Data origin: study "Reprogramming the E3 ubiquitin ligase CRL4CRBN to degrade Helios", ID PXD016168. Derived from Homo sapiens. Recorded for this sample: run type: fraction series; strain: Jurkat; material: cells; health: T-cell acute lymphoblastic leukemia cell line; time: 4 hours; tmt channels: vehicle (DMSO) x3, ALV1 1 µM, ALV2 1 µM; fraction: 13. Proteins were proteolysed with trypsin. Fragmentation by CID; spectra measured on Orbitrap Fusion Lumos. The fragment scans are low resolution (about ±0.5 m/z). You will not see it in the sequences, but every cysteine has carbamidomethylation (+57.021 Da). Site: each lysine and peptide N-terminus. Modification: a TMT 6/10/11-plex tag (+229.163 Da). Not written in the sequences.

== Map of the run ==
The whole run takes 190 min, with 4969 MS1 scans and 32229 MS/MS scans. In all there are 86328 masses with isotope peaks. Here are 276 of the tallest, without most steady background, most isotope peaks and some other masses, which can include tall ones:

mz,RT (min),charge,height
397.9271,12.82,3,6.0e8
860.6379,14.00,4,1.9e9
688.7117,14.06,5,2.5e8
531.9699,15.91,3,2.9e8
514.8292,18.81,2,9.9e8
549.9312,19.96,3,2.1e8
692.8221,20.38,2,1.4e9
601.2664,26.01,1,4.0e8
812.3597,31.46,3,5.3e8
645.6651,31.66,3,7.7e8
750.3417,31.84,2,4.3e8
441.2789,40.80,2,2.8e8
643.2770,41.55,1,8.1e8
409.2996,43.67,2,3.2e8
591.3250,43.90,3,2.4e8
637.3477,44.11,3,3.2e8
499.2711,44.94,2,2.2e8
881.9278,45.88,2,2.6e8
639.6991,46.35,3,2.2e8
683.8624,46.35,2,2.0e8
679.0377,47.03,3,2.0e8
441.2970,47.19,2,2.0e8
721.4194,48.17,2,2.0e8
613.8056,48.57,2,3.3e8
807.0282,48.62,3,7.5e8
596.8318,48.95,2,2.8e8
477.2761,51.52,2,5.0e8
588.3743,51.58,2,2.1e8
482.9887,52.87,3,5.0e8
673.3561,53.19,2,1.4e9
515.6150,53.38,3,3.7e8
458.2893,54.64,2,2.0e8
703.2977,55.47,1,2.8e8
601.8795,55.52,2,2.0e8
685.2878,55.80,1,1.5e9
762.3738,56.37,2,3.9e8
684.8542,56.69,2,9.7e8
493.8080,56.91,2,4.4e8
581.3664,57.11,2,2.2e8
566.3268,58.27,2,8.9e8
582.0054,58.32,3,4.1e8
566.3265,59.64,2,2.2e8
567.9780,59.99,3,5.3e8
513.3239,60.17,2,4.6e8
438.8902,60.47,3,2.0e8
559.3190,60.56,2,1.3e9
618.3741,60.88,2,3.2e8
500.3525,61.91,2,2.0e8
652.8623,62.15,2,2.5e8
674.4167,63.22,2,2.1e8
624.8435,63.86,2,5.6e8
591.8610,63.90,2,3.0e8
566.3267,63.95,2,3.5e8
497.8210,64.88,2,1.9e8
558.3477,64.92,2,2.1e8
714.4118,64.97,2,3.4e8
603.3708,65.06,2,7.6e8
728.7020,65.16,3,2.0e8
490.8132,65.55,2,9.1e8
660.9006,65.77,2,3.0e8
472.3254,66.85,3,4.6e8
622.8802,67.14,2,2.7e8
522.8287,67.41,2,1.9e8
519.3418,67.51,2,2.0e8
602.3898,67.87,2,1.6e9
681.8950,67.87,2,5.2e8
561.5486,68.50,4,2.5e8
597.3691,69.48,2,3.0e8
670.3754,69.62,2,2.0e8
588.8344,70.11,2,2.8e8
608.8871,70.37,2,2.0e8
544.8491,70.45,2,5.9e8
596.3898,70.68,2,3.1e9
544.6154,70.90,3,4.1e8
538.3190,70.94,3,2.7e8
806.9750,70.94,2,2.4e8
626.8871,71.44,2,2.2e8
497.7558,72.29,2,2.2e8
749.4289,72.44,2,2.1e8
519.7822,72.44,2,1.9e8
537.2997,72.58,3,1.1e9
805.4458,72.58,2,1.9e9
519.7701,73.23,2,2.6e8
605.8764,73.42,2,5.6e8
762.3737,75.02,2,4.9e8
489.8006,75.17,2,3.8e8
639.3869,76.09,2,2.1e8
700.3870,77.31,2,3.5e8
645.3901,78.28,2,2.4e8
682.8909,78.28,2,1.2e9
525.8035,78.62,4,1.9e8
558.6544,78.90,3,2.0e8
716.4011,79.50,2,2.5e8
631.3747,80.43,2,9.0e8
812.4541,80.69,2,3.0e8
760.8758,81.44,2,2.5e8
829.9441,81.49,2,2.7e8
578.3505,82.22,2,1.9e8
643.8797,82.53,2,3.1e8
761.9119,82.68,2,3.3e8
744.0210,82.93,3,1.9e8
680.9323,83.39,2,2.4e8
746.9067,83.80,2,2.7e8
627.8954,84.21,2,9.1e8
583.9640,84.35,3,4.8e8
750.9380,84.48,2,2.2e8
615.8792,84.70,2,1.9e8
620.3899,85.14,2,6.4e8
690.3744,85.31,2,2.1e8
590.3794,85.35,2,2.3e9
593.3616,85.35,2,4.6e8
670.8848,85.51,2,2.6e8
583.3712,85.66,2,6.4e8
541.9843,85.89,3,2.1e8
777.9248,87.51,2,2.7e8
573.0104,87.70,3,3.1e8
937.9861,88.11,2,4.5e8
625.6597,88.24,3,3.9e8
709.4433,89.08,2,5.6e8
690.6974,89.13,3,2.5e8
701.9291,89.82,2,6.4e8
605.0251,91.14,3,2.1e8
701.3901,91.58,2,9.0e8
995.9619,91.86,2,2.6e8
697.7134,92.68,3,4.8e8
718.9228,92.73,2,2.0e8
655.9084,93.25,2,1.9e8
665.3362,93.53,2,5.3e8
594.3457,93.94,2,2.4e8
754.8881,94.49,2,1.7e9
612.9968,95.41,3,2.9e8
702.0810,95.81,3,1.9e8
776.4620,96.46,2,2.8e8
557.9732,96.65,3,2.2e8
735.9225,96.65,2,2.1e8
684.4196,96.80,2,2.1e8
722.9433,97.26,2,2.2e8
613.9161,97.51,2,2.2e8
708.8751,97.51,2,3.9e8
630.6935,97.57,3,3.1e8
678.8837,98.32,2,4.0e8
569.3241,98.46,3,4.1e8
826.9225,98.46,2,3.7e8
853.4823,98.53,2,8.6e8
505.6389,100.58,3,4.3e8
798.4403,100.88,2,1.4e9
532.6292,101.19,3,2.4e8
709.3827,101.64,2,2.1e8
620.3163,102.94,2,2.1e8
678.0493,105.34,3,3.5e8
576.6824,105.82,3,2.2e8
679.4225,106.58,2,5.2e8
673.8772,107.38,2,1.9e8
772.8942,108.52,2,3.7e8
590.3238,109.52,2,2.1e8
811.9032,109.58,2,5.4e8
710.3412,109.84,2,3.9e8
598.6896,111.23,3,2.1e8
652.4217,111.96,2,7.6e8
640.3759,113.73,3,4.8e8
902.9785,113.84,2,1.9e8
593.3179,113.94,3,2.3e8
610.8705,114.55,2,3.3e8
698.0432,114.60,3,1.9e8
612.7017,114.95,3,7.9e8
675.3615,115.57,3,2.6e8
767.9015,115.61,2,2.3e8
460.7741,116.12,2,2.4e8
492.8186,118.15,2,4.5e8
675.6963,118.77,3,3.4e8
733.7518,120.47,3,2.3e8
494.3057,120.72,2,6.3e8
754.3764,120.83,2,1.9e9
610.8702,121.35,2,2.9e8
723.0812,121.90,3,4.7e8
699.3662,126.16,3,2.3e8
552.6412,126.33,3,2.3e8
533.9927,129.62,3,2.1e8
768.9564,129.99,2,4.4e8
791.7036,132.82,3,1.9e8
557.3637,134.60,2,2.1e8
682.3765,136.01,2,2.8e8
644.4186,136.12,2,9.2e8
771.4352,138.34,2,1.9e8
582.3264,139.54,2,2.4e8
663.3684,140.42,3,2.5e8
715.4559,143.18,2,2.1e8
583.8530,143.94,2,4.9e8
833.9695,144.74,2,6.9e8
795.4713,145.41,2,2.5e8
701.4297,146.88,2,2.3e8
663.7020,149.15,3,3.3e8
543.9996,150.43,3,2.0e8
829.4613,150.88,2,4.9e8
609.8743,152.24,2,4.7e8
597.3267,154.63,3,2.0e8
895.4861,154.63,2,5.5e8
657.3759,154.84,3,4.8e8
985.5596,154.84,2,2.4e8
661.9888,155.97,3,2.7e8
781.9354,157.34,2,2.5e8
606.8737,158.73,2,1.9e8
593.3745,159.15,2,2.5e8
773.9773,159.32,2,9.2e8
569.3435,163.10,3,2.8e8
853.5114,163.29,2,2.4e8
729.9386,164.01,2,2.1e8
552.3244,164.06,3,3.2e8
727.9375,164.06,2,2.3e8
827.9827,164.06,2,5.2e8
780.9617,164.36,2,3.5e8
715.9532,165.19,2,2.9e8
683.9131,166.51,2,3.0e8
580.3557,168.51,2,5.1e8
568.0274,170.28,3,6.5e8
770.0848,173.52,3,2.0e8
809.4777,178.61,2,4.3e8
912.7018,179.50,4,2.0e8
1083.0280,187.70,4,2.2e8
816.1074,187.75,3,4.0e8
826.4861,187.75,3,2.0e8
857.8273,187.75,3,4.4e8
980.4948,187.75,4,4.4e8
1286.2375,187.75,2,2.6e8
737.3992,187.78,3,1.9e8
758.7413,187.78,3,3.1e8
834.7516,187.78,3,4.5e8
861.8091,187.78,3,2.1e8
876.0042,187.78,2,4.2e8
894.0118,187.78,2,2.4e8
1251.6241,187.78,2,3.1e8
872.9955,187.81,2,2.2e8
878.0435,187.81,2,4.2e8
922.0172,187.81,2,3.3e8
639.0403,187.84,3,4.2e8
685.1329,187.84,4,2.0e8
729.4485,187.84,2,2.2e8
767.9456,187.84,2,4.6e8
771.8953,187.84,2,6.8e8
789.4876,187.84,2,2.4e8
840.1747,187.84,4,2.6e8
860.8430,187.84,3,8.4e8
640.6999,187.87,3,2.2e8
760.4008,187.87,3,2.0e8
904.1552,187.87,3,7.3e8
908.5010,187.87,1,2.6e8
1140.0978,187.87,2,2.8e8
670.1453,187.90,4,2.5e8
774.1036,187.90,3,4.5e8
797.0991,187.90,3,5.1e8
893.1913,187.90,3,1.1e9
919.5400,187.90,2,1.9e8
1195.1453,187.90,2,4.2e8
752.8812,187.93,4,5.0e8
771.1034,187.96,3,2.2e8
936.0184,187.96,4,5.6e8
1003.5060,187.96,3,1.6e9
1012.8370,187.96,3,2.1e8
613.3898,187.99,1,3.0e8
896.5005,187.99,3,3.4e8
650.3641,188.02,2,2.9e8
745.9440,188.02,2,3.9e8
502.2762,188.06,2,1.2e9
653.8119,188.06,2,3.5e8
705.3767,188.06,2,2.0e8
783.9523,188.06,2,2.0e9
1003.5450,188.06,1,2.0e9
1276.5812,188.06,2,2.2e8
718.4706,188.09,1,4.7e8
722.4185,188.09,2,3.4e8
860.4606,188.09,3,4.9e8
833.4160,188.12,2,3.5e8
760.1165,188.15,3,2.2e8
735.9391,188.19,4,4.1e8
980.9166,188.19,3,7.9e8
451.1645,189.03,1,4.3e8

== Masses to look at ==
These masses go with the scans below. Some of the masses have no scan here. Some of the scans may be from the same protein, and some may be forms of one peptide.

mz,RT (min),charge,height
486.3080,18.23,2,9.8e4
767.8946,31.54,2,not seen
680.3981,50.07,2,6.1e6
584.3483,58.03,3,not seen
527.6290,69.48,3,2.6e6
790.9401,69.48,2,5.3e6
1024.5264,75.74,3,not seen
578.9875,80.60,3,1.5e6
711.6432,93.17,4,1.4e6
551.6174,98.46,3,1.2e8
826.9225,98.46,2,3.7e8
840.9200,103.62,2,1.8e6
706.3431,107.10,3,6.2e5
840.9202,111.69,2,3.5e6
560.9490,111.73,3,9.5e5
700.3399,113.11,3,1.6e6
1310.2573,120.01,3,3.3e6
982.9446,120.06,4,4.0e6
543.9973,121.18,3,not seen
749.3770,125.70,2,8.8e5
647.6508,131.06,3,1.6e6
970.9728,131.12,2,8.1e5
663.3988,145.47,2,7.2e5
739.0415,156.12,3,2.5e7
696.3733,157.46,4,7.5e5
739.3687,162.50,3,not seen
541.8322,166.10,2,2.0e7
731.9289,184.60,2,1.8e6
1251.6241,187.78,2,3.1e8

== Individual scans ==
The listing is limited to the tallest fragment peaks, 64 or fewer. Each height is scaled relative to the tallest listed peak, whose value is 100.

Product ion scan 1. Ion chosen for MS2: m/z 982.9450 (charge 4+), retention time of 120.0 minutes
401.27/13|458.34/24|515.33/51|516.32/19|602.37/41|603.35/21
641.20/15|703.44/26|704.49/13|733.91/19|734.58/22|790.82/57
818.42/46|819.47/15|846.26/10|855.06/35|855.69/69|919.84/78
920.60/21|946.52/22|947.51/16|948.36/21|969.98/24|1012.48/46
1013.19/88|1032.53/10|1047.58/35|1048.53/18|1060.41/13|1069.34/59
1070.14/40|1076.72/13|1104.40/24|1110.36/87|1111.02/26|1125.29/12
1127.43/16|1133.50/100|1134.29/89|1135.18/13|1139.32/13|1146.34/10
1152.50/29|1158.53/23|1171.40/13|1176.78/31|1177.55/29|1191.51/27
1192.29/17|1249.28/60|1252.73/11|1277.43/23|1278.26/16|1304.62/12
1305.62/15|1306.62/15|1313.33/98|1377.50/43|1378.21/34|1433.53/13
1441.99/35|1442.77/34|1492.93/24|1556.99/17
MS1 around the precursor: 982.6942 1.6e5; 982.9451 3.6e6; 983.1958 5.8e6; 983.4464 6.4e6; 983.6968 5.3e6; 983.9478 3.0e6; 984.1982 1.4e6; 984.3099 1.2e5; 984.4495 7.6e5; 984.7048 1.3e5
Assignment: LPLPDDREDGELEEGELEDDGAEETQDTSGGPER [99%]
From: Zinc finger CCCH domain-containing protein 4 (ZC3H4, Q9UPT8)
Peak assignments: 1133.50 = b18^2; 919.84 = b14^2; 1069.34 = b17^2; 790.82 = b12^2; 515.33 = y5; 818.42 = y8; 1012.48 = b16^2; 1377.50 = b23^2; 602.37 = y6; 1047.58 = y10; 1441.99 = b24^2; 855.06 = b13^2; 1191.51 = b19^2; 1111.02 = y21^2; 703.44 = y7; 458.34 = y4; 1158.53 = y11-H2O; 1277.43 = b21^2; 946.52 = y9; 603.35 = y6 isotope; 948.36 = b15^2; 733.91 = b11^2; 516.32 = y5 isotope; 1048.53 = y10 isotope; 947.51 = y9 isotope; 1305.62 = y12; 641.20 = b9^2; 819.47 = y8 isotope; 1306.62 = y12 isotope; 1433.53 = y14; 401.27 = y3; 704.49 = y7 isotope; 1252.73 = a9

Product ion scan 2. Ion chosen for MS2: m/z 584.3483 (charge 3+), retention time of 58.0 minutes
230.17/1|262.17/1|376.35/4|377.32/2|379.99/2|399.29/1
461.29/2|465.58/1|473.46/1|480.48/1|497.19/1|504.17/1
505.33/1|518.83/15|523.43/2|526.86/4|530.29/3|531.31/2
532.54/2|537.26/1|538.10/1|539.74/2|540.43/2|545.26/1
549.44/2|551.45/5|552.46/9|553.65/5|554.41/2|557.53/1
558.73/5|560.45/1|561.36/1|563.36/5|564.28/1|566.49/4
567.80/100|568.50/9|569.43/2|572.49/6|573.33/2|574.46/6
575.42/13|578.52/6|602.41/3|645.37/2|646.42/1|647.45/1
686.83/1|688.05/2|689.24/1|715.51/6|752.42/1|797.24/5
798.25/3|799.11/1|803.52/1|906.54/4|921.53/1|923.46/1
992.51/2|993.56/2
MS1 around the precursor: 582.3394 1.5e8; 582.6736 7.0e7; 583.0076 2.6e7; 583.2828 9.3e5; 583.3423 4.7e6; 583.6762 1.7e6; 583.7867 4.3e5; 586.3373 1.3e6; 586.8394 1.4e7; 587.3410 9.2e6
Assignment: KNGYDLPEK [98%]
From: RalBP1-associated Eps domain-containing protein 1 (REPS1, Q96D71)
Peak assignments: 518.83 = b5^2; 575.42 = b6^2; 578.52 = prec-H2O^3; 715.51 = y4; 566.49 = b6-H2O^2; 376.35 = y1; 602.41 = y3; 379.99 = b3^2; 993.56 = y6

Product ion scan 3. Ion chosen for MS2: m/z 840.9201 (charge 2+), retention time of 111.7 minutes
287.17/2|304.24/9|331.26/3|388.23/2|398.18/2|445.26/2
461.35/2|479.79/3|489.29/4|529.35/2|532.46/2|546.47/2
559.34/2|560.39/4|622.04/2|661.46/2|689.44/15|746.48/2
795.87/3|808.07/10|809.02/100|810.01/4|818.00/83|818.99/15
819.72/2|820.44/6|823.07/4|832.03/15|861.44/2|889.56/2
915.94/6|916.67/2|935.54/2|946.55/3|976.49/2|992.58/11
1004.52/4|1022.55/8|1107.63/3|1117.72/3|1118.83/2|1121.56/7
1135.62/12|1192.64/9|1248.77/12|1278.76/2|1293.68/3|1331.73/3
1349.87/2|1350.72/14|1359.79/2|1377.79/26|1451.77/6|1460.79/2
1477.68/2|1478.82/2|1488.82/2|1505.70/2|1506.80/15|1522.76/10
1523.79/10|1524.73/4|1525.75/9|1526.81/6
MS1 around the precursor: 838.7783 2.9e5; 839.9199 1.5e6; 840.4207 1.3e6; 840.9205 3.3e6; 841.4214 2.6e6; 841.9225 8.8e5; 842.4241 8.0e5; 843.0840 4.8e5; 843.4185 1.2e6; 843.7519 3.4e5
Assignment: TGTAEMS(fo)SILEER [85%] or TGTAEMSS(fo)ILEER [5%]
From: ATP synthase F(1) complex subunit alpha, mitochondrial (ATP5F1A, P25705)
Peak assignments for the first candidate: 1377.79 = b11; 832.03 = prec-H2O^2; 689.44 = b5; 1506.80 = b12; 1350.72 = y12; 1248.77 = b10; 1135.62 = b9; 992.58 = y8; 1192.64 = y10; 304.24 = y2; 1022.55 = b8; 1121.56 = y9; 820.44 = b6; 1004.52 = b8-H2O; 560.39 = b4; 489.29 = b3; 331.26 = b1; 1117.72 = b9-H2O; 1293.68 = y11; 1107.63 = a9; 546.47 = y4; 861.44 = y7; 935.54 = b7; 529.35 = y4-NH3; 1359.79 = b11-H2O; 746.48 = y6; 1488.82 = b12-H2O; 661.46 = a5; 461.35 = a3; 1118.83 = b9-H2O isotope

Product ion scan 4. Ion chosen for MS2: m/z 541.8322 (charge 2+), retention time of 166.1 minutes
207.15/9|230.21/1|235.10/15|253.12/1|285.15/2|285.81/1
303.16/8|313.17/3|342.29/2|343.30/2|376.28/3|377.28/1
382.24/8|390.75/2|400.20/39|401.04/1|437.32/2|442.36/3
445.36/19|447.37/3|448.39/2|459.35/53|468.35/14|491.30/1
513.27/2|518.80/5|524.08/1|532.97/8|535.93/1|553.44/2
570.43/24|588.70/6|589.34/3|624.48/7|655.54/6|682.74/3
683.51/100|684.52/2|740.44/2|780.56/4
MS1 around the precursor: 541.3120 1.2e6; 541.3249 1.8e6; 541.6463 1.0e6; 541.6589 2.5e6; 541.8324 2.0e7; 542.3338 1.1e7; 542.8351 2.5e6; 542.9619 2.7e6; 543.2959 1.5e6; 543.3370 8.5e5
Assignment: LVQIPHF [99%]
From: Zinc finger protein ZPR1 (ZPR1, O75312)
Peak assignments: 683.51 = b4; 459.35 = b6^2; 400.20 = y3; 570.43 = b3; 532.97 = prec-H2O^2; 303.16 = y2; 382.24 = y3-H2O; 624.48 = y5-NH3; 655.54 = a4; 780.56 = b5; 442.36 = b2; 553.44 = b3-NH3; 684.52 = b4 isotope; 401.04 = y3 isotope

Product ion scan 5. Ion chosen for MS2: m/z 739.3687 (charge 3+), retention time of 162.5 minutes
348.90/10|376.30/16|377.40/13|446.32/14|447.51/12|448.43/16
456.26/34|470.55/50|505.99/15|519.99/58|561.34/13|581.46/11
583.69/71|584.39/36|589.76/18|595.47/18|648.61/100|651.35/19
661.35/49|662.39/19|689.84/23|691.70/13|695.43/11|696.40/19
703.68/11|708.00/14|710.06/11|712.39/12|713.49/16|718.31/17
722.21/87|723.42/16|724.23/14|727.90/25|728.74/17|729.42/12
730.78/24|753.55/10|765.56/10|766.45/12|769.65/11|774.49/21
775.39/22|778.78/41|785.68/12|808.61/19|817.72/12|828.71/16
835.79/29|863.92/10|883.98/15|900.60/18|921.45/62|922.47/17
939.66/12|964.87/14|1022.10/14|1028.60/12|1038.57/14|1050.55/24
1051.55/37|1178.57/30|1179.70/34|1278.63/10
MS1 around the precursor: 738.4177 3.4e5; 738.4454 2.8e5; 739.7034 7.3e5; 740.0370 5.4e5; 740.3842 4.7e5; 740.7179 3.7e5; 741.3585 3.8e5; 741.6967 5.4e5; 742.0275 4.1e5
Assignment: TN(deam)HIGWVQEFLNEENR [95%]
From: Formin-like protein 1 (FMNL1, O95466)
Peak assignments: 648.61 = b9^2; 722.21 = b10^2; 583.69 = b8^2; 921.45 = y7; 519.99 = b7^2; 470.55 = b6^2; 661.35 = y5; 778.78 = b11^2; 1178.57 = y9; 835.79 = b12^2; 1050.55 = y8; 774.49 = y6; 696.40 = b4; 662.39 = y5 isotope; 589.76 = y9^2; 446.32 = b2; 1038.57 = b7; 964.87 = b14^2; 817.72 = y13^2; 939.66 = b6; 769.65 = b11-H2O^2; 753.55 = b5; 348.90 = b4^2

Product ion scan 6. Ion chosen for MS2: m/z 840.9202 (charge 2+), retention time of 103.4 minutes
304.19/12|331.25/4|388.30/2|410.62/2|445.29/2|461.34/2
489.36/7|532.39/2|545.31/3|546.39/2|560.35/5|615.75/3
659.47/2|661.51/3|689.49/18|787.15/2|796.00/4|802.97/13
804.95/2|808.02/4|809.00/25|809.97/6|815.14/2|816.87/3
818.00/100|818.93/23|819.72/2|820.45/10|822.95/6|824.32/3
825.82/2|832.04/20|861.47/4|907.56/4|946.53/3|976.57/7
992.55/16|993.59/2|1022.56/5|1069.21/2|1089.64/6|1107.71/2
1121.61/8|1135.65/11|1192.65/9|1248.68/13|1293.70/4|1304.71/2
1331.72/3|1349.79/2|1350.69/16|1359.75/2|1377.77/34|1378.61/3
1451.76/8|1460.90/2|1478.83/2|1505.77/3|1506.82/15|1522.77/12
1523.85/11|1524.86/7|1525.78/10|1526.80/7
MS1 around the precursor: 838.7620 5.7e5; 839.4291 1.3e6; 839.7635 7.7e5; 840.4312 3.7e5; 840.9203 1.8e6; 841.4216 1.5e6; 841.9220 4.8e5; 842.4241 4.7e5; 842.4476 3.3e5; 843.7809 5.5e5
Same precursor as scan 3, but 8 min earlier. A modification may sit on another residue here, which would move the fragments between the two sites. Recurring here: that scan's y2, y4, y7, y8, y9, y10, y11 and y12.
Assignment: TGTAEMSS(fo)ILEER [80%] or TGTAEMS(fo)SILEER [10%]
From: ATP synthase F(1) complex subunit alpha, mitochondrial (ATP5F1A, P25705)
Peak assignments for the first candidate: 1377.77 = b11; 832.04 = prec-H2O^2; 689.49 = b5; 1350.69 = y12; 992.55 = y8; 1506.82 = b12; 1248.68 = b10; 304.19 = y2; 1135.65 = b9; 820.45 = b6; 1192.65 = y10; 1121.61 = y9; 489.36 = b3; 560.35 = b4; 1022.56 = b8; 907.56 = b7; 1293.70 = y11; 331.25 = b1; 861.47 = y7; 1378.61 = b11 isotope; 661.51 = a5; 532.39 = a4; 1359.75 = b11-H2O; 388.30 = b2; 659.47 = y5; 1478.83 = a12; 1349.79 = a11; 1107.71 = a9; 546.39 = y4; 993.59 = y8 isotope; 461.34 = a3

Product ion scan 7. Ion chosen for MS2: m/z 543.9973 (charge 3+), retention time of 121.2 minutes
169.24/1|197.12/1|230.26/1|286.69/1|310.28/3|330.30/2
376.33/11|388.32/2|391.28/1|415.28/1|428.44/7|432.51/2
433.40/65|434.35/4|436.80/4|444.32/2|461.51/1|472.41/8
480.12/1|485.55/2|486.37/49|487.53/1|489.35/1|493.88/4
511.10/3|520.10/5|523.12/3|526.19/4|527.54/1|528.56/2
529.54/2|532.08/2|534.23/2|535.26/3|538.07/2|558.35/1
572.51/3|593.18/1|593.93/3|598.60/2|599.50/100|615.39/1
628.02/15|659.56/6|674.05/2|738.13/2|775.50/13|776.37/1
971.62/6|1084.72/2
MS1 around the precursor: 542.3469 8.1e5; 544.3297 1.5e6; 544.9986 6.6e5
Assignment: SVAAGCPVLLGK [99%]
From: Cell death regulator Aven (AVEN, Q9NQS1)
Peak assignments: 599.50 = b10^2; 433.40 = y2; 486.37 = b8^2; 628.02 = b11^2; 775.50 = b6; 376.33 = y1; 659.56 = y4; 971.62 = b8; 436.80 = b7^2; 434.35 = y2 isotope; 572.51 = y9^2; 1084.72 = b9; 776.37 = b6 isotope

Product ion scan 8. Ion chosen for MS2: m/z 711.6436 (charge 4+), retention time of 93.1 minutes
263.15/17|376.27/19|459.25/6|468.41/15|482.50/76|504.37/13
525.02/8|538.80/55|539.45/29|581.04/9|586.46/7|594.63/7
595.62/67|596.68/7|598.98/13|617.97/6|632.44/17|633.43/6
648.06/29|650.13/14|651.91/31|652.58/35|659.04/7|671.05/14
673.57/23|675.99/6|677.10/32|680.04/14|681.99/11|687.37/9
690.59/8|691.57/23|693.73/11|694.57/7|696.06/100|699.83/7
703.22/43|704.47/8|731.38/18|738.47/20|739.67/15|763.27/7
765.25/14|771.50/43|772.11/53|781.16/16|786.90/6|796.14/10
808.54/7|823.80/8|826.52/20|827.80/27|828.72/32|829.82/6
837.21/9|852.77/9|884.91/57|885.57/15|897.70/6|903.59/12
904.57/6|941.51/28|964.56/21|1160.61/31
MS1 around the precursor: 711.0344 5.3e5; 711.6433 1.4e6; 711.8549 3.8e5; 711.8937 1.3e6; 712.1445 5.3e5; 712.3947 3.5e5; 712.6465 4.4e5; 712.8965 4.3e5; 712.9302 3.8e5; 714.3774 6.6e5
Assignment: ETPPTAHLILPEQHM(ox)SLAQQK [99%]
From: Ankyrin repeat and KH domain-containing protein 1 (ANKHD1, Q8IWZ3)
Peak assignments: 482.50 = b7^2 or y10^3; 595.62 = b9^2; 884.91 = y13^2; 538.80 = b8^2; 703.22 = y4; 771.50 = y11^2; 677.10 = b16^3; 651.91 = b10^2; 648.06 = b15^3; 941.51 = y14^2; 827.80 = y12^2; 673.57 = y15^3; 826.52 = b6; 376.27 = y1; 632.44 = y3; 885.57 = y6-H2O; 765.25 = b12^2; 504.37 = y2; 598.98 = b14^3; 903.59 = y6; 808.54 = b6-H2O; 594.63 = y8^2; 897.70 = b14^2; 633.43 = y3 isotope; 904.57 = y6 isotope

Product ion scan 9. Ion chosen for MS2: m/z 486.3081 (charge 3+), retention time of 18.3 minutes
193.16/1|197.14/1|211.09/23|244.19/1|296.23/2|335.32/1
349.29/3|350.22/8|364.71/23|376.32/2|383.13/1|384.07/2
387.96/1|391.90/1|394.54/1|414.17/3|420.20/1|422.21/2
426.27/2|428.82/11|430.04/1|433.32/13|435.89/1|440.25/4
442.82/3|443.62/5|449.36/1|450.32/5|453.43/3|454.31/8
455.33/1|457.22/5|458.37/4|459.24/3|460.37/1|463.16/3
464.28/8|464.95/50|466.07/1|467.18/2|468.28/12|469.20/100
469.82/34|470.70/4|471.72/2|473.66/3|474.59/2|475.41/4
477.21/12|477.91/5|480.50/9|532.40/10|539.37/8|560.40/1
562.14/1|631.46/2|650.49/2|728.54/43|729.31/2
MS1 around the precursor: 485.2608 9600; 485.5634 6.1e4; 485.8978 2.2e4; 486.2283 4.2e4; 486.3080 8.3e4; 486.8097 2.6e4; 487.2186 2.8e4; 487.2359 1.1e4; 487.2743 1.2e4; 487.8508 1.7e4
Assignment: unknown

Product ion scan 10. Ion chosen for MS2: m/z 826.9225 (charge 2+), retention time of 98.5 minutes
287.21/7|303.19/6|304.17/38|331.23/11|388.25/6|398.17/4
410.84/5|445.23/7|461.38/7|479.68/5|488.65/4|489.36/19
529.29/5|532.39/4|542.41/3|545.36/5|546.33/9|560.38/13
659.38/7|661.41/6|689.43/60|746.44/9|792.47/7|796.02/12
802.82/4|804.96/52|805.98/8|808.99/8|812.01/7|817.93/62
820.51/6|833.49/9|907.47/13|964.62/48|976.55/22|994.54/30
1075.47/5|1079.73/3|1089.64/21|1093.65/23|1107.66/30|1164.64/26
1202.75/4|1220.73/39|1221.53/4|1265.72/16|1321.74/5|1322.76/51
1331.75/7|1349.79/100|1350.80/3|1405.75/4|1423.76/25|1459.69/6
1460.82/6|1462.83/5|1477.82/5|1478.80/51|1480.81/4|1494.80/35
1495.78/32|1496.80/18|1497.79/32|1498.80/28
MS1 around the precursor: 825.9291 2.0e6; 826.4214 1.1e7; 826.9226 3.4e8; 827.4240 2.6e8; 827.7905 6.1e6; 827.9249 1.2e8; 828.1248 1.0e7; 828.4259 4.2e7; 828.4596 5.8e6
Compared with scan 3, this peptide measures about 28.00 Da lighter. The peaks in common include that scan's b1, b3, b4, b5, b6, y2, y4 and y6. Shifted by that mass: that scan's b7 to 907.47, b8 to 994.54, b9 to 1107.66, b10 to 1220.73, b11 to 1349.79.
Assignment: TGTAEMSSILEER [99%]
From: ATP synthase F(1) complex subunit alpha, mitochondrial (ATP5F1A, P25705)
Peak assignments: 1349.79 = b11; 817.93 = prec-H2O^2; 689.43 = b5; 1322.76 = y12; 1478.80 = b12; 964.62 = y8; 1220.73 = b10; 304.17 = y2; 1107.66 = b9; 994.54 = b8; 1164.64 = y10; 1093.65 = y9; 976.55 = b8-H2O; 1089.64 = b9-H2O; 489.36 = b3; 1265.72 = y11; 907.47 = b7; 560.38 = b4; 331.23 = b1; 833.49 = y7; 546.33 = y4; 746.44 = y6; 287.21 = y2-NH3; 1331.75 = b11-H2O; 461.38 = a3; 792.47 = a6; 659.38 = y5; 661.41 = a5; 388.25 = b2; 303.19 = a1; 820.51 = b6; 1321.74 = a11; 529.29 = y4-NH3; 1221.53 = b10 isotope; 532.39 = a4; 1202.75 = b10-H2O; 1350.80 = b11 isotope; 1079.73 = a9; 542.41 = b4-H2O

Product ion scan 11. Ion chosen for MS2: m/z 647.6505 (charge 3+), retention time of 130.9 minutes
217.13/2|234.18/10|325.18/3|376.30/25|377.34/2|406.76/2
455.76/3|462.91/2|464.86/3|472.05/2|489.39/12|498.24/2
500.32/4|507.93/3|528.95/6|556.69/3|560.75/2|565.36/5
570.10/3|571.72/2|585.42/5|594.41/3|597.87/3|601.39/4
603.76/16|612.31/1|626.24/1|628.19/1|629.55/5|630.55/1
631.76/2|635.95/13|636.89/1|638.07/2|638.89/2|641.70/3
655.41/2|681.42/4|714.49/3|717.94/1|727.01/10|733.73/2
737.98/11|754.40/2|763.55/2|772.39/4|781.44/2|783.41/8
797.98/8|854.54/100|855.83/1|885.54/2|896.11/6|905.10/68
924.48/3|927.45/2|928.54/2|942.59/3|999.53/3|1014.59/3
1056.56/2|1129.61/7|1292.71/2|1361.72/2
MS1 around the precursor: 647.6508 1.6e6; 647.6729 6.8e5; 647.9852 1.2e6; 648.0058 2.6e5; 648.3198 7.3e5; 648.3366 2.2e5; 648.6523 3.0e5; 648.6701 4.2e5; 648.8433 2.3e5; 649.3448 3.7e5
Assignment: YATDTFAGLCHQLTN [99%]
From: COP9 signalosome complex subunit 3 (COPS3, Q9UNS2)
Peak assignments: 854.54 = b13^2; 905.10 = b14^2; 234.18 = y2; 797.98 = b12^2; 896.11 = b14-H2O^2; 528.95 = b8^2; 565.36 = b3; 585.42 = b9^2; 500.32 = b7^2; 772.39 = y6; 999.53 = b7; 942.59 = y8; 924.48 = y8-H2O; 594.41 = y5-H2O; 462.91 = y8-H2O^2; 885.54 = y7; 781.44 = b5; 928.54 = b6; 217.13 = y2-NH3; 1056.56 = b8

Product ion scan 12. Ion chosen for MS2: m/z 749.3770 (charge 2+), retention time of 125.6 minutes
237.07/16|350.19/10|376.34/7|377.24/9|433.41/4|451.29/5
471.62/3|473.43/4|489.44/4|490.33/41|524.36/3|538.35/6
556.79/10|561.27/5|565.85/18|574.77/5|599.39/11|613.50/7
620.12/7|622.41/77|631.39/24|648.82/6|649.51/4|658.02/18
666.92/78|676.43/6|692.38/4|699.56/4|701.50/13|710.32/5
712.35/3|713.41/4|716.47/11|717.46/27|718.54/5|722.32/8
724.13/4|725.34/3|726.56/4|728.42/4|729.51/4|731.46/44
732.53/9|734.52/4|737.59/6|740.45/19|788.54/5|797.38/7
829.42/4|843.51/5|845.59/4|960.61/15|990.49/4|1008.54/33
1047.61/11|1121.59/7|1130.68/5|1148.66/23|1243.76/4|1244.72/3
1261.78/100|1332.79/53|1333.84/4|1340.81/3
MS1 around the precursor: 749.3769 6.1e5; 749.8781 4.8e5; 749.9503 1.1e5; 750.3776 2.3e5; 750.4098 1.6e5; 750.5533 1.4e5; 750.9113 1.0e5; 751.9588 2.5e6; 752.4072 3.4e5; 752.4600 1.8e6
Assignment: FLPNSGDSTLAM(ox) [99%]
From: DDB1- and CUL4-associated factor 8 (DCAF8, Q5TAQ9)
Peak assignments: 1261.78 = b10; 1332.79 = b11; 490.33 = b2; 1008.54 = y10; 1148.66 = b9; 740.45 = prec-H2O^2; 237.07 = y2; 960.61 = b7; 701.50 = b4; 1047.61 = b8; 350.19 = y3; 377.24 = b1; 1121.59 = y11; 797.38 = y8; 538.35 = y5; 451.29 = y4; 788.54 = b5; 1130.68 = b9-H2O; 710.32 = y7; 1243.76 = b10-H2O; 845.59 = b6; 1333.84 = b11 isotope; 692.38 = y7-H2O; 990.49 = y10-H2O

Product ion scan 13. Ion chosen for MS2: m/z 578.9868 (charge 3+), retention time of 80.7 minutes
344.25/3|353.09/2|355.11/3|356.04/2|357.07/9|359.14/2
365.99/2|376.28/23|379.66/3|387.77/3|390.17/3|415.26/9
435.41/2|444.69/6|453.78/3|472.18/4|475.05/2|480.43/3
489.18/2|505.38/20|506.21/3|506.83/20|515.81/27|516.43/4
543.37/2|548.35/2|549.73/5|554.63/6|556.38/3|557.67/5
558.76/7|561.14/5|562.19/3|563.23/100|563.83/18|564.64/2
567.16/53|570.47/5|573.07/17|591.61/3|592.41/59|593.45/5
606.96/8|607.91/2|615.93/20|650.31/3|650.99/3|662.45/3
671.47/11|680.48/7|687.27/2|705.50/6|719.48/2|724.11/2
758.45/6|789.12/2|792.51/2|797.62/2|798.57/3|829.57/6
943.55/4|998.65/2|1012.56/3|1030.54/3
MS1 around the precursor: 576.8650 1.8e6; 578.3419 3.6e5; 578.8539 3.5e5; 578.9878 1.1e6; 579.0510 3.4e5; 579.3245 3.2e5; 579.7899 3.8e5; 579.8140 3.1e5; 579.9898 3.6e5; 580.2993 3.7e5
Assignment: CTGPLANSLSEK [99%]
From: E3 ubiquitin-protein ligase CBL-B (CBLB, Q13191)
Peak assignments: 563.23 = b9-H2O^2; 592.41 = y3; 515.81 = b8^2; 376.28 = y1; 505.38 = y2; 615.93 = b10^2; 506.83 = b8-H2O^2; 573.07 = prec-H2O^3; 671.47 = b11-H2O^2; 415.26 = b6^2; 606.96 = b10-H2O^2; 680.48 = b11^2; 758.45 = b5; 829.57 = b6; 705.50 = y4; 593.45 = y3 isotope; 943.55 = b7; 390.17 = b1; 1012.56 = b8-H2O; 453.78 = y6^2; 1030.54 = b8; 506.21 = y2 isotope; 548.35 = b3

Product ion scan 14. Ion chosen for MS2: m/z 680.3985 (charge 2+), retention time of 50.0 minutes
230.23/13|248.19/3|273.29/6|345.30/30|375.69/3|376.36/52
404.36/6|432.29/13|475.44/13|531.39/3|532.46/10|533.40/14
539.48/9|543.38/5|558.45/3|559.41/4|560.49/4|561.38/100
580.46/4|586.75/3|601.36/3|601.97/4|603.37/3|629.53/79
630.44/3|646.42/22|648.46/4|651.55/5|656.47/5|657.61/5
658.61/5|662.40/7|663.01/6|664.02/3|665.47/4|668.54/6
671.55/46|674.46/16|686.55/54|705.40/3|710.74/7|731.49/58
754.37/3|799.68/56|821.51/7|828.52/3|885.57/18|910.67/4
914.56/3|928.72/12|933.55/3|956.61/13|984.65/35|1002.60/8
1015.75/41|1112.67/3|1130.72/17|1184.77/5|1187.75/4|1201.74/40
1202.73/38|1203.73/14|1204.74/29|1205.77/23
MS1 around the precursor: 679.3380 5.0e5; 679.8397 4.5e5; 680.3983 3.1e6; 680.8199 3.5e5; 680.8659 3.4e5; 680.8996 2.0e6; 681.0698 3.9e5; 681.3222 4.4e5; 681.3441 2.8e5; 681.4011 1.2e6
Assignment: DSELGPGVK [99%]
From: Formin-like protein 1 (FMNL1, O95466)
Peak assignments: 561.38 = b3; 629.53 = y4; 731.49 = b5; 799.68 = y6; 686.55 = y5; 376.36 = y1; 671.55 = prec-H2O^2; 1015.75 = y8; 984.65 = b8; 345.30 = b1; 646.42 = a4; 885.57 = b7; 674.46 = b4; 533.40 = a3; 432.29 = b2; 956.61 = a8; 475.44 = y2; 928.72 = y7; 532.46 = y3; 668.54 = y5-H2O; 404.36 = a2; 543.38 = b3-H2O; 656.47 = b4-H2O; 910.67 = y7-H2O; 630.44 = y4 isotope; 828.52 = b6

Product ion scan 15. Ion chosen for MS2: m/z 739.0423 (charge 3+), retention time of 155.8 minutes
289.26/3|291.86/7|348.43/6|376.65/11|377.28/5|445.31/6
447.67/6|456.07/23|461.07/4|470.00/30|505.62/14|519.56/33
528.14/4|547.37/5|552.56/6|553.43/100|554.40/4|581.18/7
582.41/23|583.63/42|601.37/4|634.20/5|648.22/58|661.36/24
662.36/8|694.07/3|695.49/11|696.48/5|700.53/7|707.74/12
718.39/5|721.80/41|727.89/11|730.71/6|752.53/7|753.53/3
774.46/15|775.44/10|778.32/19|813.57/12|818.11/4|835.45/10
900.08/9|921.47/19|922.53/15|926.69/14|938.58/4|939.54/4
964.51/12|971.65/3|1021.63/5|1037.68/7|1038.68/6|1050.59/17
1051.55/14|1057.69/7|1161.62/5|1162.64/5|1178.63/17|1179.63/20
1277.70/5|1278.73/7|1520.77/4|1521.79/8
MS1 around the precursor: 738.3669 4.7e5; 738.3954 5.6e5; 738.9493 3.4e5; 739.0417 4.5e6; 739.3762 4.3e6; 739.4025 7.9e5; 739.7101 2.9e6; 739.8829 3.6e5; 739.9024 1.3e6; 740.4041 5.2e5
Relative to scan 5, this peptide measures about 0.98 Da lighter. Shared peaks include that scan's b9^2, b10^2, b11^2, y5, y6, y7, y8 and y9.
Assignment: TNHIGWVQEFLNEENR [99%]
From: Formin-like protein 1 (FMNL1, O95466)
Peak assignments: 648.22 = b9^2; 583.63 = b8^2; 721.80 = b10^2; 519.56 = b7^2; 470.00 = b6^2; 661.36 = y5; 582.41 = b3; 778.32 = b11^2; 921.47 = y7; 1050.59 = y8; 1178.63 = y9; 774.46 = y6; 1051.55 = y8 isotope; 376.65 = b5^2; 695.49 = b4; 775.44 = y6 isotope; 662.36 = y5 isotope; 291.86 = b3^2; 1037.68 = b7; 752.53 = b5; 348.43 = b4^2; 445.31 = b2; 1161.62 = y9-NH3; 547.37 = y4; 1162.64 = y9-NH3 isotope; 1277.70 = y10; 696.48 = b4 isotope; 938.58 = b6; 1520.77 = y12; 289.26 = y2; 753.53 = b5 isotope

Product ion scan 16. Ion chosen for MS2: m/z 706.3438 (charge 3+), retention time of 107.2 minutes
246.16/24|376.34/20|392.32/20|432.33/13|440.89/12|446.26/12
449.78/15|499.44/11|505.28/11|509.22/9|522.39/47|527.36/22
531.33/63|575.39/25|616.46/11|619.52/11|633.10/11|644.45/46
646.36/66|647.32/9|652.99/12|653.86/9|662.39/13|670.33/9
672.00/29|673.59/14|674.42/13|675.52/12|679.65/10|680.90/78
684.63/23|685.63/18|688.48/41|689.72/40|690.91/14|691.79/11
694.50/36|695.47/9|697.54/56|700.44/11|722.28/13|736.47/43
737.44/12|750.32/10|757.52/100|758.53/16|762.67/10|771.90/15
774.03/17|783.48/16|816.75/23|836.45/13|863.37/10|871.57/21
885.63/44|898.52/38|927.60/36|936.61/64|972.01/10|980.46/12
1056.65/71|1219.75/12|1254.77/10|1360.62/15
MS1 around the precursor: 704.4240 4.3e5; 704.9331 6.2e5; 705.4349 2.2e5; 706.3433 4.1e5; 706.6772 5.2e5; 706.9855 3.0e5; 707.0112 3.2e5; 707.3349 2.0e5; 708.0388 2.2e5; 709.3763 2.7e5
Assignment: DWILPSDYDHAEAEAR [99%]
From: Calumenin (CALU, O43852)
Peak assignments: 757.52 = b4; 680.90 = y12^2; 1056.65 = b7; 646.36 = y6; 936.61 = b14^2; 531.33 = b2 or y9^2; 644.45 = b3; 736.47 = b10^2; 898.52 = y8; 927.60 = b14-H2O^2; 672.00 = y12-H2O^2; 575.39 = y5; 246.16 = y2; 392.32 = y7^2; 758.53 = b4 isotope; 783.48 = y7; 771.90 = b11^2; 449.78 = y8^2; 1360.62 = y12; 836.45 = b12^2; 1219.75 = b8; 440.89 = y8-H2O^2; 446.26 = y4; 700.44 = prec-H2O^3; 616.46 = a3; 972.01 = b15^2; 647.32 = y6 isotope

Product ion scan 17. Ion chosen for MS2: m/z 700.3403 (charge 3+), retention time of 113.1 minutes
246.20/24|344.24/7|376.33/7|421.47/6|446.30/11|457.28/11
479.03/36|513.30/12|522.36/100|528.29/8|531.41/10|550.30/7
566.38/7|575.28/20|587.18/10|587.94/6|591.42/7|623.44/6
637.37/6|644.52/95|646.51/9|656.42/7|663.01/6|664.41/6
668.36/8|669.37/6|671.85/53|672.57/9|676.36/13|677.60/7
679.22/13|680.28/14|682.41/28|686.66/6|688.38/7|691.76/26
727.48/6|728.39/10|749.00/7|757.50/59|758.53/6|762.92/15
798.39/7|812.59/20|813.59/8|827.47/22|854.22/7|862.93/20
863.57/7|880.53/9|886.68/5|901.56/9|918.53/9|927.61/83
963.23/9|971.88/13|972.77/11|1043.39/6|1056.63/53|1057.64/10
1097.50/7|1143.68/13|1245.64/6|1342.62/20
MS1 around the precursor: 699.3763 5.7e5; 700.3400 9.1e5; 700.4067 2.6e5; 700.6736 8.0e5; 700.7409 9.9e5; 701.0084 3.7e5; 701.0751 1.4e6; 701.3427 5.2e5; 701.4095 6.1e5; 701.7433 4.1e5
Against scan 16, this peptide measures about 18.01 Da lighter. Recurring here: that scan's b3, b4, b7, y2, y4, y5 and y6. Moved by the same mass, divided by the ion's charge: that scan's b10^2 to 727.48, b11^2 to 762.92, b12^2 to 827.47, b14^2 to 927.61, b15^2 to 963.23.
Assignment: DWILPSDYD(-h2o)HAEAEAR [85%]
From: Calumenin (CALU, O43852)
Peak assignments: 522.36 = y9^2; 644.52 = b3; 927.61 = b14^2; 757.50 = b4; 671.85 = y12^2; 1056.63 = b7; 246.20 = y2; 827.47 = b12^2; 862.93 = b13^2; 575.28 = y5; 1342.62 = y12; 762.92 = b11^2; 513.30 = b2-H2O or y9-H2O^2; 446.30 = y4; 1057.64 = b7 isotope; 531.41 = b2; 728.39 = y13^2; 880.53 = y8; 646.51 = y6; 963.23 = b15^2; 918.53 = b14-H2O^2; 1245.64 = y11; 663.01 = y12-H2O^2; 758.53 = b4 isotope; 1043.39 = y9; 727.48 = b10^2; 623.44 = y11^2

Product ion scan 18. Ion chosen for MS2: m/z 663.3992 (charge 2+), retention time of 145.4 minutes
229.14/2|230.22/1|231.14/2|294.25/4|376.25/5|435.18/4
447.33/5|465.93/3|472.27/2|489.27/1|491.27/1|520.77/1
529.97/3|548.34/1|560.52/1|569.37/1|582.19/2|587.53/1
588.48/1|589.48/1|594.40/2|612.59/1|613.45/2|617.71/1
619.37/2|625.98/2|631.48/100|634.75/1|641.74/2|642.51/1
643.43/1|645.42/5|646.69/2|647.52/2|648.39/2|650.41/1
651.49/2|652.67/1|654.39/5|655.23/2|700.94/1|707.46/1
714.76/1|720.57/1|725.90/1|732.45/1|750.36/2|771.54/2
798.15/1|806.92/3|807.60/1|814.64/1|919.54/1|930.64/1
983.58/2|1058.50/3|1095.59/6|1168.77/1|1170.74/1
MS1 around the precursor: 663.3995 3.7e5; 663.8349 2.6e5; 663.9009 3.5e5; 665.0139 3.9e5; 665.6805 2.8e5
Assignment: LEM(ox)IFAK [90%]
From: Isoform 3 of CLIP-associating protein 2 (CLASP2, O75122-3)
Peak assignments: 376.25 = y1; 654.39 = prec-H2O^2; 447.33 = y2; 472.27 = b2; 594.40 = y3; 619.37 = b3

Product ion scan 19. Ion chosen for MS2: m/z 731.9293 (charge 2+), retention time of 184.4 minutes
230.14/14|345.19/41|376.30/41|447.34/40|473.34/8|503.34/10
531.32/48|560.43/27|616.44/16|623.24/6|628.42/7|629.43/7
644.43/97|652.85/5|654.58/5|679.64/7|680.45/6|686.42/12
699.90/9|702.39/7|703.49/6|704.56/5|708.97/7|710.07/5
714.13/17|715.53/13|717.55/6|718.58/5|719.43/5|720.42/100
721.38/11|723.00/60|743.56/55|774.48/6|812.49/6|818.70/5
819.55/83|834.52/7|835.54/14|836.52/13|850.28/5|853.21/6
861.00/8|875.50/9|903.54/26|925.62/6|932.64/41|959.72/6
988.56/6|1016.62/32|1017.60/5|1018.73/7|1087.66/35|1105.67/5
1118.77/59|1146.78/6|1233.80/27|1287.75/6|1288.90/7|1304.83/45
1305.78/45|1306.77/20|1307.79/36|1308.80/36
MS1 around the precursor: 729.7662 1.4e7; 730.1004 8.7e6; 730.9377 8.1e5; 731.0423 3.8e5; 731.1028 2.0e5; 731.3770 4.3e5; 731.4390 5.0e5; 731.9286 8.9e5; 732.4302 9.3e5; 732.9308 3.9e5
Assignment: DWLVCLAK [99%]
From: tRNA (adenine(58)-N(1))-methyltransferase, mitochondrial (TRMT61B, Q9BVS5)
Peak assignments: 720.42 = y4; 644.43 = b3; 819.55 = y5; 723.00 = prec-H2O^2; 1118.77 = y7; 743.56 = b4; 531.32 = b2; 376.30 = y1; 932.64 = y6; 345.19 = b1; 447.34 = y2; 1087.66 = b7; 1016.62 = b6; 560.43 = y3; 903.54 = b5; 616.44 = a3; 715.53 = a4; 721.38 = y4 isotope; 503.34 = a2; 875.50 = a5; 988.56 = a6; 1017.60 = b6 isotope

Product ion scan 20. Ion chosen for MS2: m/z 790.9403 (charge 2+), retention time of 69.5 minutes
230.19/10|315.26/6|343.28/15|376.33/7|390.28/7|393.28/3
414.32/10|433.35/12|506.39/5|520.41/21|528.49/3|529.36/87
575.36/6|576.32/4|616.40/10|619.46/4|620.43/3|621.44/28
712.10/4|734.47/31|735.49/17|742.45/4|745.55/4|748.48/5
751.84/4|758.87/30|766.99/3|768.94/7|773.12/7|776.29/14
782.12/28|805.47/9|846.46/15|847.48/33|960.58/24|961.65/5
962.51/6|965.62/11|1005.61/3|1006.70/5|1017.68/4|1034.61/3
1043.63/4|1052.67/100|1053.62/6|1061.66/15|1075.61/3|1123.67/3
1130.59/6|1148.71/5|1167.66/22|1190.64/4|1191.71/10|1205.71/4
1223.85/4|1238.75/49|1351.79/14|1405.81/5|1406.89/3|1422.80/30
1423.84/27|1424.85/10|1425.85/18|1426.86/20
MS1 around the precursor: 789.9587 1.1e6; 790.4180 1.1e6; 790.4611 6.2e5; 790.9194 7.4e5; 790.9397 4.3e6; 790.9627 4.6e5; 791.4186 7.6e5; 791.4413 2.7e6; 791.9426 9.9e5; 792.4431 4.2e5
Assignment: IADSCALTSGK [99%]
From: Forkhead box protein J2 (FOXJ2, Q9P0K8)
Peak assignments: 1052.67 = y8; 529.36 = b3; 1238.75 = y10; 847.48 = b6; 734.47 = y5; 621.44 = y4; 782.12 = prec-H2O^2; 960.58 = b7; 1167.66 = y9; 520.41 = y3; 735.49 = y5 isotope; 1061.66 = b8; 343.28 = b1; 433.35 = y2; 965.62 = y7; 414.32 = b2; 616.40 = b4; 805.47 = y6; 376.33 = y1; 1053.62 = y8 isotope; 1130.59 = b9-H2O; 315.26 = a1; 1148.71 = b9; 961.65 = b7 isotope; 748.48 = a5; 1205.71 = b10; 1043.63 = b8-H2O; 1034.61 = y8-H2O

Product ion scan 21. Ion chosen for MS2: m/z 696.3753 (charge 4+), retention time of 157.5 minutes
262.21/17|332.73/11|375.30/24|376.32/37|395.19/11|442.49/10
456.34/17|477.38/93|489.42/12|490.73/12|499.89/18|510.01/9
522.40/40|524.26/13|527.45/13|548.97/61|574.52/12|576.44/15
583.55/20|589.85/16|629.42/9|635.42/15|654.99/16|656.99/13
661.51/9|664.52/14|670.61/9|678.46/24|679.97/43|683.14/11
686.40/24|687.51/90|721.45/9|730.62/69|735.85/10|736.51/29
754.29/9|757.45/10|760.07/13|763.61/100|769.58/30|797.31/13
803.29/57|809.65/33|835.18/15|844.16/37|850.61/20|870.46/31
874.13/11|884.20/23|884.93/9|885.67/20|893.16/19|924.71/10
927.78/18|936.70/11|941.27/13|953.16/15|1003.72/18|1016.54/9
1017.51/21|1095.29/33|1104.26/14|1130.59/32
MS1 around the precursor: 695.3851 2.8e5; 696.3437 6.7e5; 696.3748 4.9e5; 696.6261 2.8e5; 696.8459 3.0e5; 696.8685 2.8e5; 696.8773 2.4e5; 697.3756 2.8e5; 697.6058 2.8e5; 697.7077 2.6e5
Assignment: HGFDPQSPLCVHIMLSGTVTK [98%]
From: Protein CREG1 (CREG1, O75629)
Peak assignments: 477.38 = y2; 803.29 = b12^2 or b20^3; 376.32 = y1; 1095.29 = b18-H2O^2 or b8; 686.40 = b4; 850.61 = b13-H2O^2; 893.16 = y14^2; 499.89 = b7^2; 456.34 = b6^2; 576.44 = y3; 1104.26 = b18^2; 936.70 = y15^2

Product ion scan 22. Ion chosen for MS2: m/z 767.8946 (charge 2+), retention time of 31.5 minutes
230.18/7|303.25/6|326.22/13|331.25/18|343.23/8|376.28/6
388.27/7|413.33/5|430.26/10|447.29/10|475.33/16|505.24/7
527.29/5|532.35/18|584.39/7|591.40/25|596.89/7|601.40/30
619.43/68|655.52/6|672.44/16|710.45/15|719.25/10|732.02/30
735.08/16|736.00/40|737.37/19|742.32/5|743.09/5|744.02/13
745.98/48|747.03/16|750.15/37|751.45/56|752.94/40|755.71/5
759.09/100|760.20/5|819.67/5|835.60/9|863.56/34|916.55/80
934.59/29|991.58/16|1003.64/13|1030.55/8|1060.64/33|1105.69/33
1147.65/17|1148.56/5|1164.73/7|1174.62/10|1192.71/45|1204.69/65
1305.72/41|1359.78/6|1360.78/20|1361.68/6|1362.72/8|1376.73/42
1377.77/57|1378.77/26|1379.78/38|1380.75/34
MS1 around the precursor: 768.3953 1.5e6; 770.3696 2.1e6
Assignment: TGSGSPFAGNSPAR [99%]
From: Zinc finger CCCH domain-containing protein 4 (ZC3H4, Q9UPT8)
Peak assignments: 759.09 = prec-H2O^2; 916.55 = y9; 619.43 = b5; 1204.69 = y13; 1192.71 = b11; 863.56 = b7; 1060.64 = y11; 1105.69 = b10; 601.40 = y6 or b5-H2O; 934.59 = b8; 591.40 = a5; 1360.78 = b13; 331.25 = b1; 532.35 = b4; 1147.65 = y12; 991.58 = b9; 475.33 = b3; 672.44 = y7; 326.22 = y3-NH3; 1003.64 = y10; 1174.62 = b11-H2O; 430.26 = y4; 447.29 = a3; 835.60 = a7; 343.23 = y3; 388.27 = b2; 584.39 = y6-NH3; 1164.73 = a11; 655.52 = y7-NH3; 303.25 = a1; 1361.68 = b13 isotope; 1148.56 = y12 isotope; 527.29 = y5-NH3; 413.33 = y4-NH3; 819.67 = y8

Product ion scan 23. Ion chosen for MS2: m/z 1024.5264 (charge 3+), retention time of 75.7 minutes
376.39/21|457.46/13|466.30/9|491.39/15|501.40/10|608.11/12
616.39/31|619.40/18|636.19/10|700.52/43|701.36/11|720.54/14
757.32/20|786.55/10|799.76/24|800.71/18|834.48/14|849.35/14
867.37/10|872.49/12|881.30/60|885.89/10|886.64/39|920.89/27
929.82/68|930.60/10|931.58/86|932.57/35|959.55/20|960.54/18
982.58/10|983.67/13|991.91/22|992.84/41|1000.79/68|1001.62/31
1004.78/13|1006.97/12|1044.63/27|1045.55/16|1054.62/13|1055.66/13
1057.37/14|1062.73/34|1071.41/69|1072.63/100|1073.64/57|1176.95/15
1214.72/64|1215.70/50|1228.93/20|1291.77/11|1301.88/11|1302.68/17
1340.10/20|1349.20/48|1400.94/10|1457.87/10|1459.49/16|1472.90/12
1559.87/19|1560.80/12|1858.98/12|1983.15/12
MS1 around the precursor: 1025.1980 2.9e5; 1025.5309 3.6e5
Assignment: RDDGQASIPTEISGNSPVSPNTQDK [99%]
From: Bridge-like lipid transfer protein family member 1 (BLTP1, Q2LD37)
Peak assignments: 1072.63 = b8; 931.58 = y6; 1071.41 = b19^2; 929.82 = b16^2; 1000.79 = y17^2; 1214.72 = y9; 1073.64 = b8 isotope; 1215.70 = y9 isotope; 700.52 = b11^2; 932.57 = y6 isotope; 616.39 = b3; 1044.63 = a8; 376.39 = y1; 757.32 = b12^2; 959.55 = b7; 1228.93 = y22^2; 1559.87 = y13; 619.40 = y3; 491.39 = y2; 1176.95 = b21^2; 1057.37 = y18^2; 720.54 = y4; 834.48 = y5; 1054.62 = b8-H2O; 1560.80 = y13 isotope; 872.49 = b6; 608.11 = y9^2; 1472.90 = y12; 1301.88 = y10; 501.40 = b2; 885.89 = b15^2; 636.19 = b10^2; 466.30 = y6^2

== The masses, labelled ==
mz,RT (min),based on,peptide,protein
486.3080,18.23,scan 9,unknown,-
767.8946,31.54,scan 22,TGSGSPFAGNSPAR,ZC3H4
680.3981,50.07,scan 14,DSELGPGVK,FMNL1
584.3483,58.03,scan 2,KNGYDLPEK,REPS1
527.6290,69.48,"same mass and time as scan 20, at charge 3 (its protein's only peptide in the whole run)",IADSCALTSGK,FOXJ2 (rests on one peptide)
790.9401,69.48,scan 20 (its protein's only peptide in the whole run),IADSCALTSGK,FOXJ2 (rests on one peptide)
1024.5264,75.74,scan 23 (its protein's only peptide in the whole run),RDDGQASIPTEISGNSPVSPNTQDK,BLTP1 (rests on one peptide)
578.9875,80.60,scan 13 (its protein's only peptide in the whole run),CTGPLANSLSEK,CBLB (rests on one peptide)
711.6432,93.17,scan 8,ETPPTAHLILPEQHM(ox)SLAQQK,ANKHD1
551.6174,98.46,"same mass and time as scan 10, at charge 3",TGTAEMSSILEER,ATP5F1A
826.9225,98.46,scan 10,TGTAEMSSILEER,ATP5F1A
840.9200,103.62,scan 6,TGTAEMSS(fo)ILEER (site uncertain),ATP5F1A
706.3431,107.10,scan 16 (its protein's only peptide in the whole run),DWILPSDYDHAEAEAR,CALU (rests on one peptide)
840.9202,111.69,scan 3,TGTAEMS(fo)SILEER (site uncertain),ATP5F1A
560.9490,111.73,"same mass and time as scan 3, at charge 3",TGTAEMS(fo)SILEER (site uncertain),ATP5F1A
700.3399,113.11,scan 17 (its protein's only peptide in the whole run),DWILPSDYD(-h2o)HAEAEAR,CALU (rests on one peptide)
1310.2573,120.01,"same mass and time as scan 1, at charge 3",LPLPDDREDGELEEGELEDDGAEETQDTSGGPER,ZC3H4
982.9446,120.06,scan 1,LPLPDDREDGELEEGELEDDGAEETQDTSGGPER,ZC3H4
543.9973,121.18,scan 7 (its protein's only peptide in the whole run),SVAAGCPVLLGK,AVEN (rests on one peptide)
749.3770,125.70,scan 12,FLPNSGDSTLAM(ox),DCAF8
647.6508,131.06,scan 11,YATDTFAGLCHQLTN,COPS3
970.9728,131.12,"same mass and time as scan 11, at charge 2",YATDTFAGLCHQLTN,COPS3
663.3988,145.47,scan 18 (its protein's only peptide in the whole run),LEM(ox)IFAK,CLASP2 (rests on one peptide)
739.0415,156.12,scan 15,TNHIGWVQEFLNEENR,FMNL1
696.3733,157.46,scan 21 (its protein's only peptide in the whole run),HGFDPQSPLCVHIMLSGTVTK,CREG1 (rests on one peptide)
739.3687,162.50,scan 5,TN(deam)HIGWVQEFLNEENR,FMNL1
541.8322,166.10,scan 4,LVQIPHF,ZPR1
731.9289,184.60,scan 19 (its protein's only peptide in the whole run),DWLVCLAK,TRMT61B (rests on one peptide)
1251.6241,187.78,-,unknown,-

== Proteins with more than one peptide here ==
- Scans 1 and 22: 2 peptides of Zinc finger CCCH domain-containing protein 4 (ZC3H4, Q9UPT8). These scans cover residues 48-81 and 1265-1278 of its 1303 residues.
- Scans 5, 14 and 15: 2 peptides of Formin-like protein 1 (FMNL1, O95466). These scans cover residues 130-145 and 623-631 of its 1100 residues.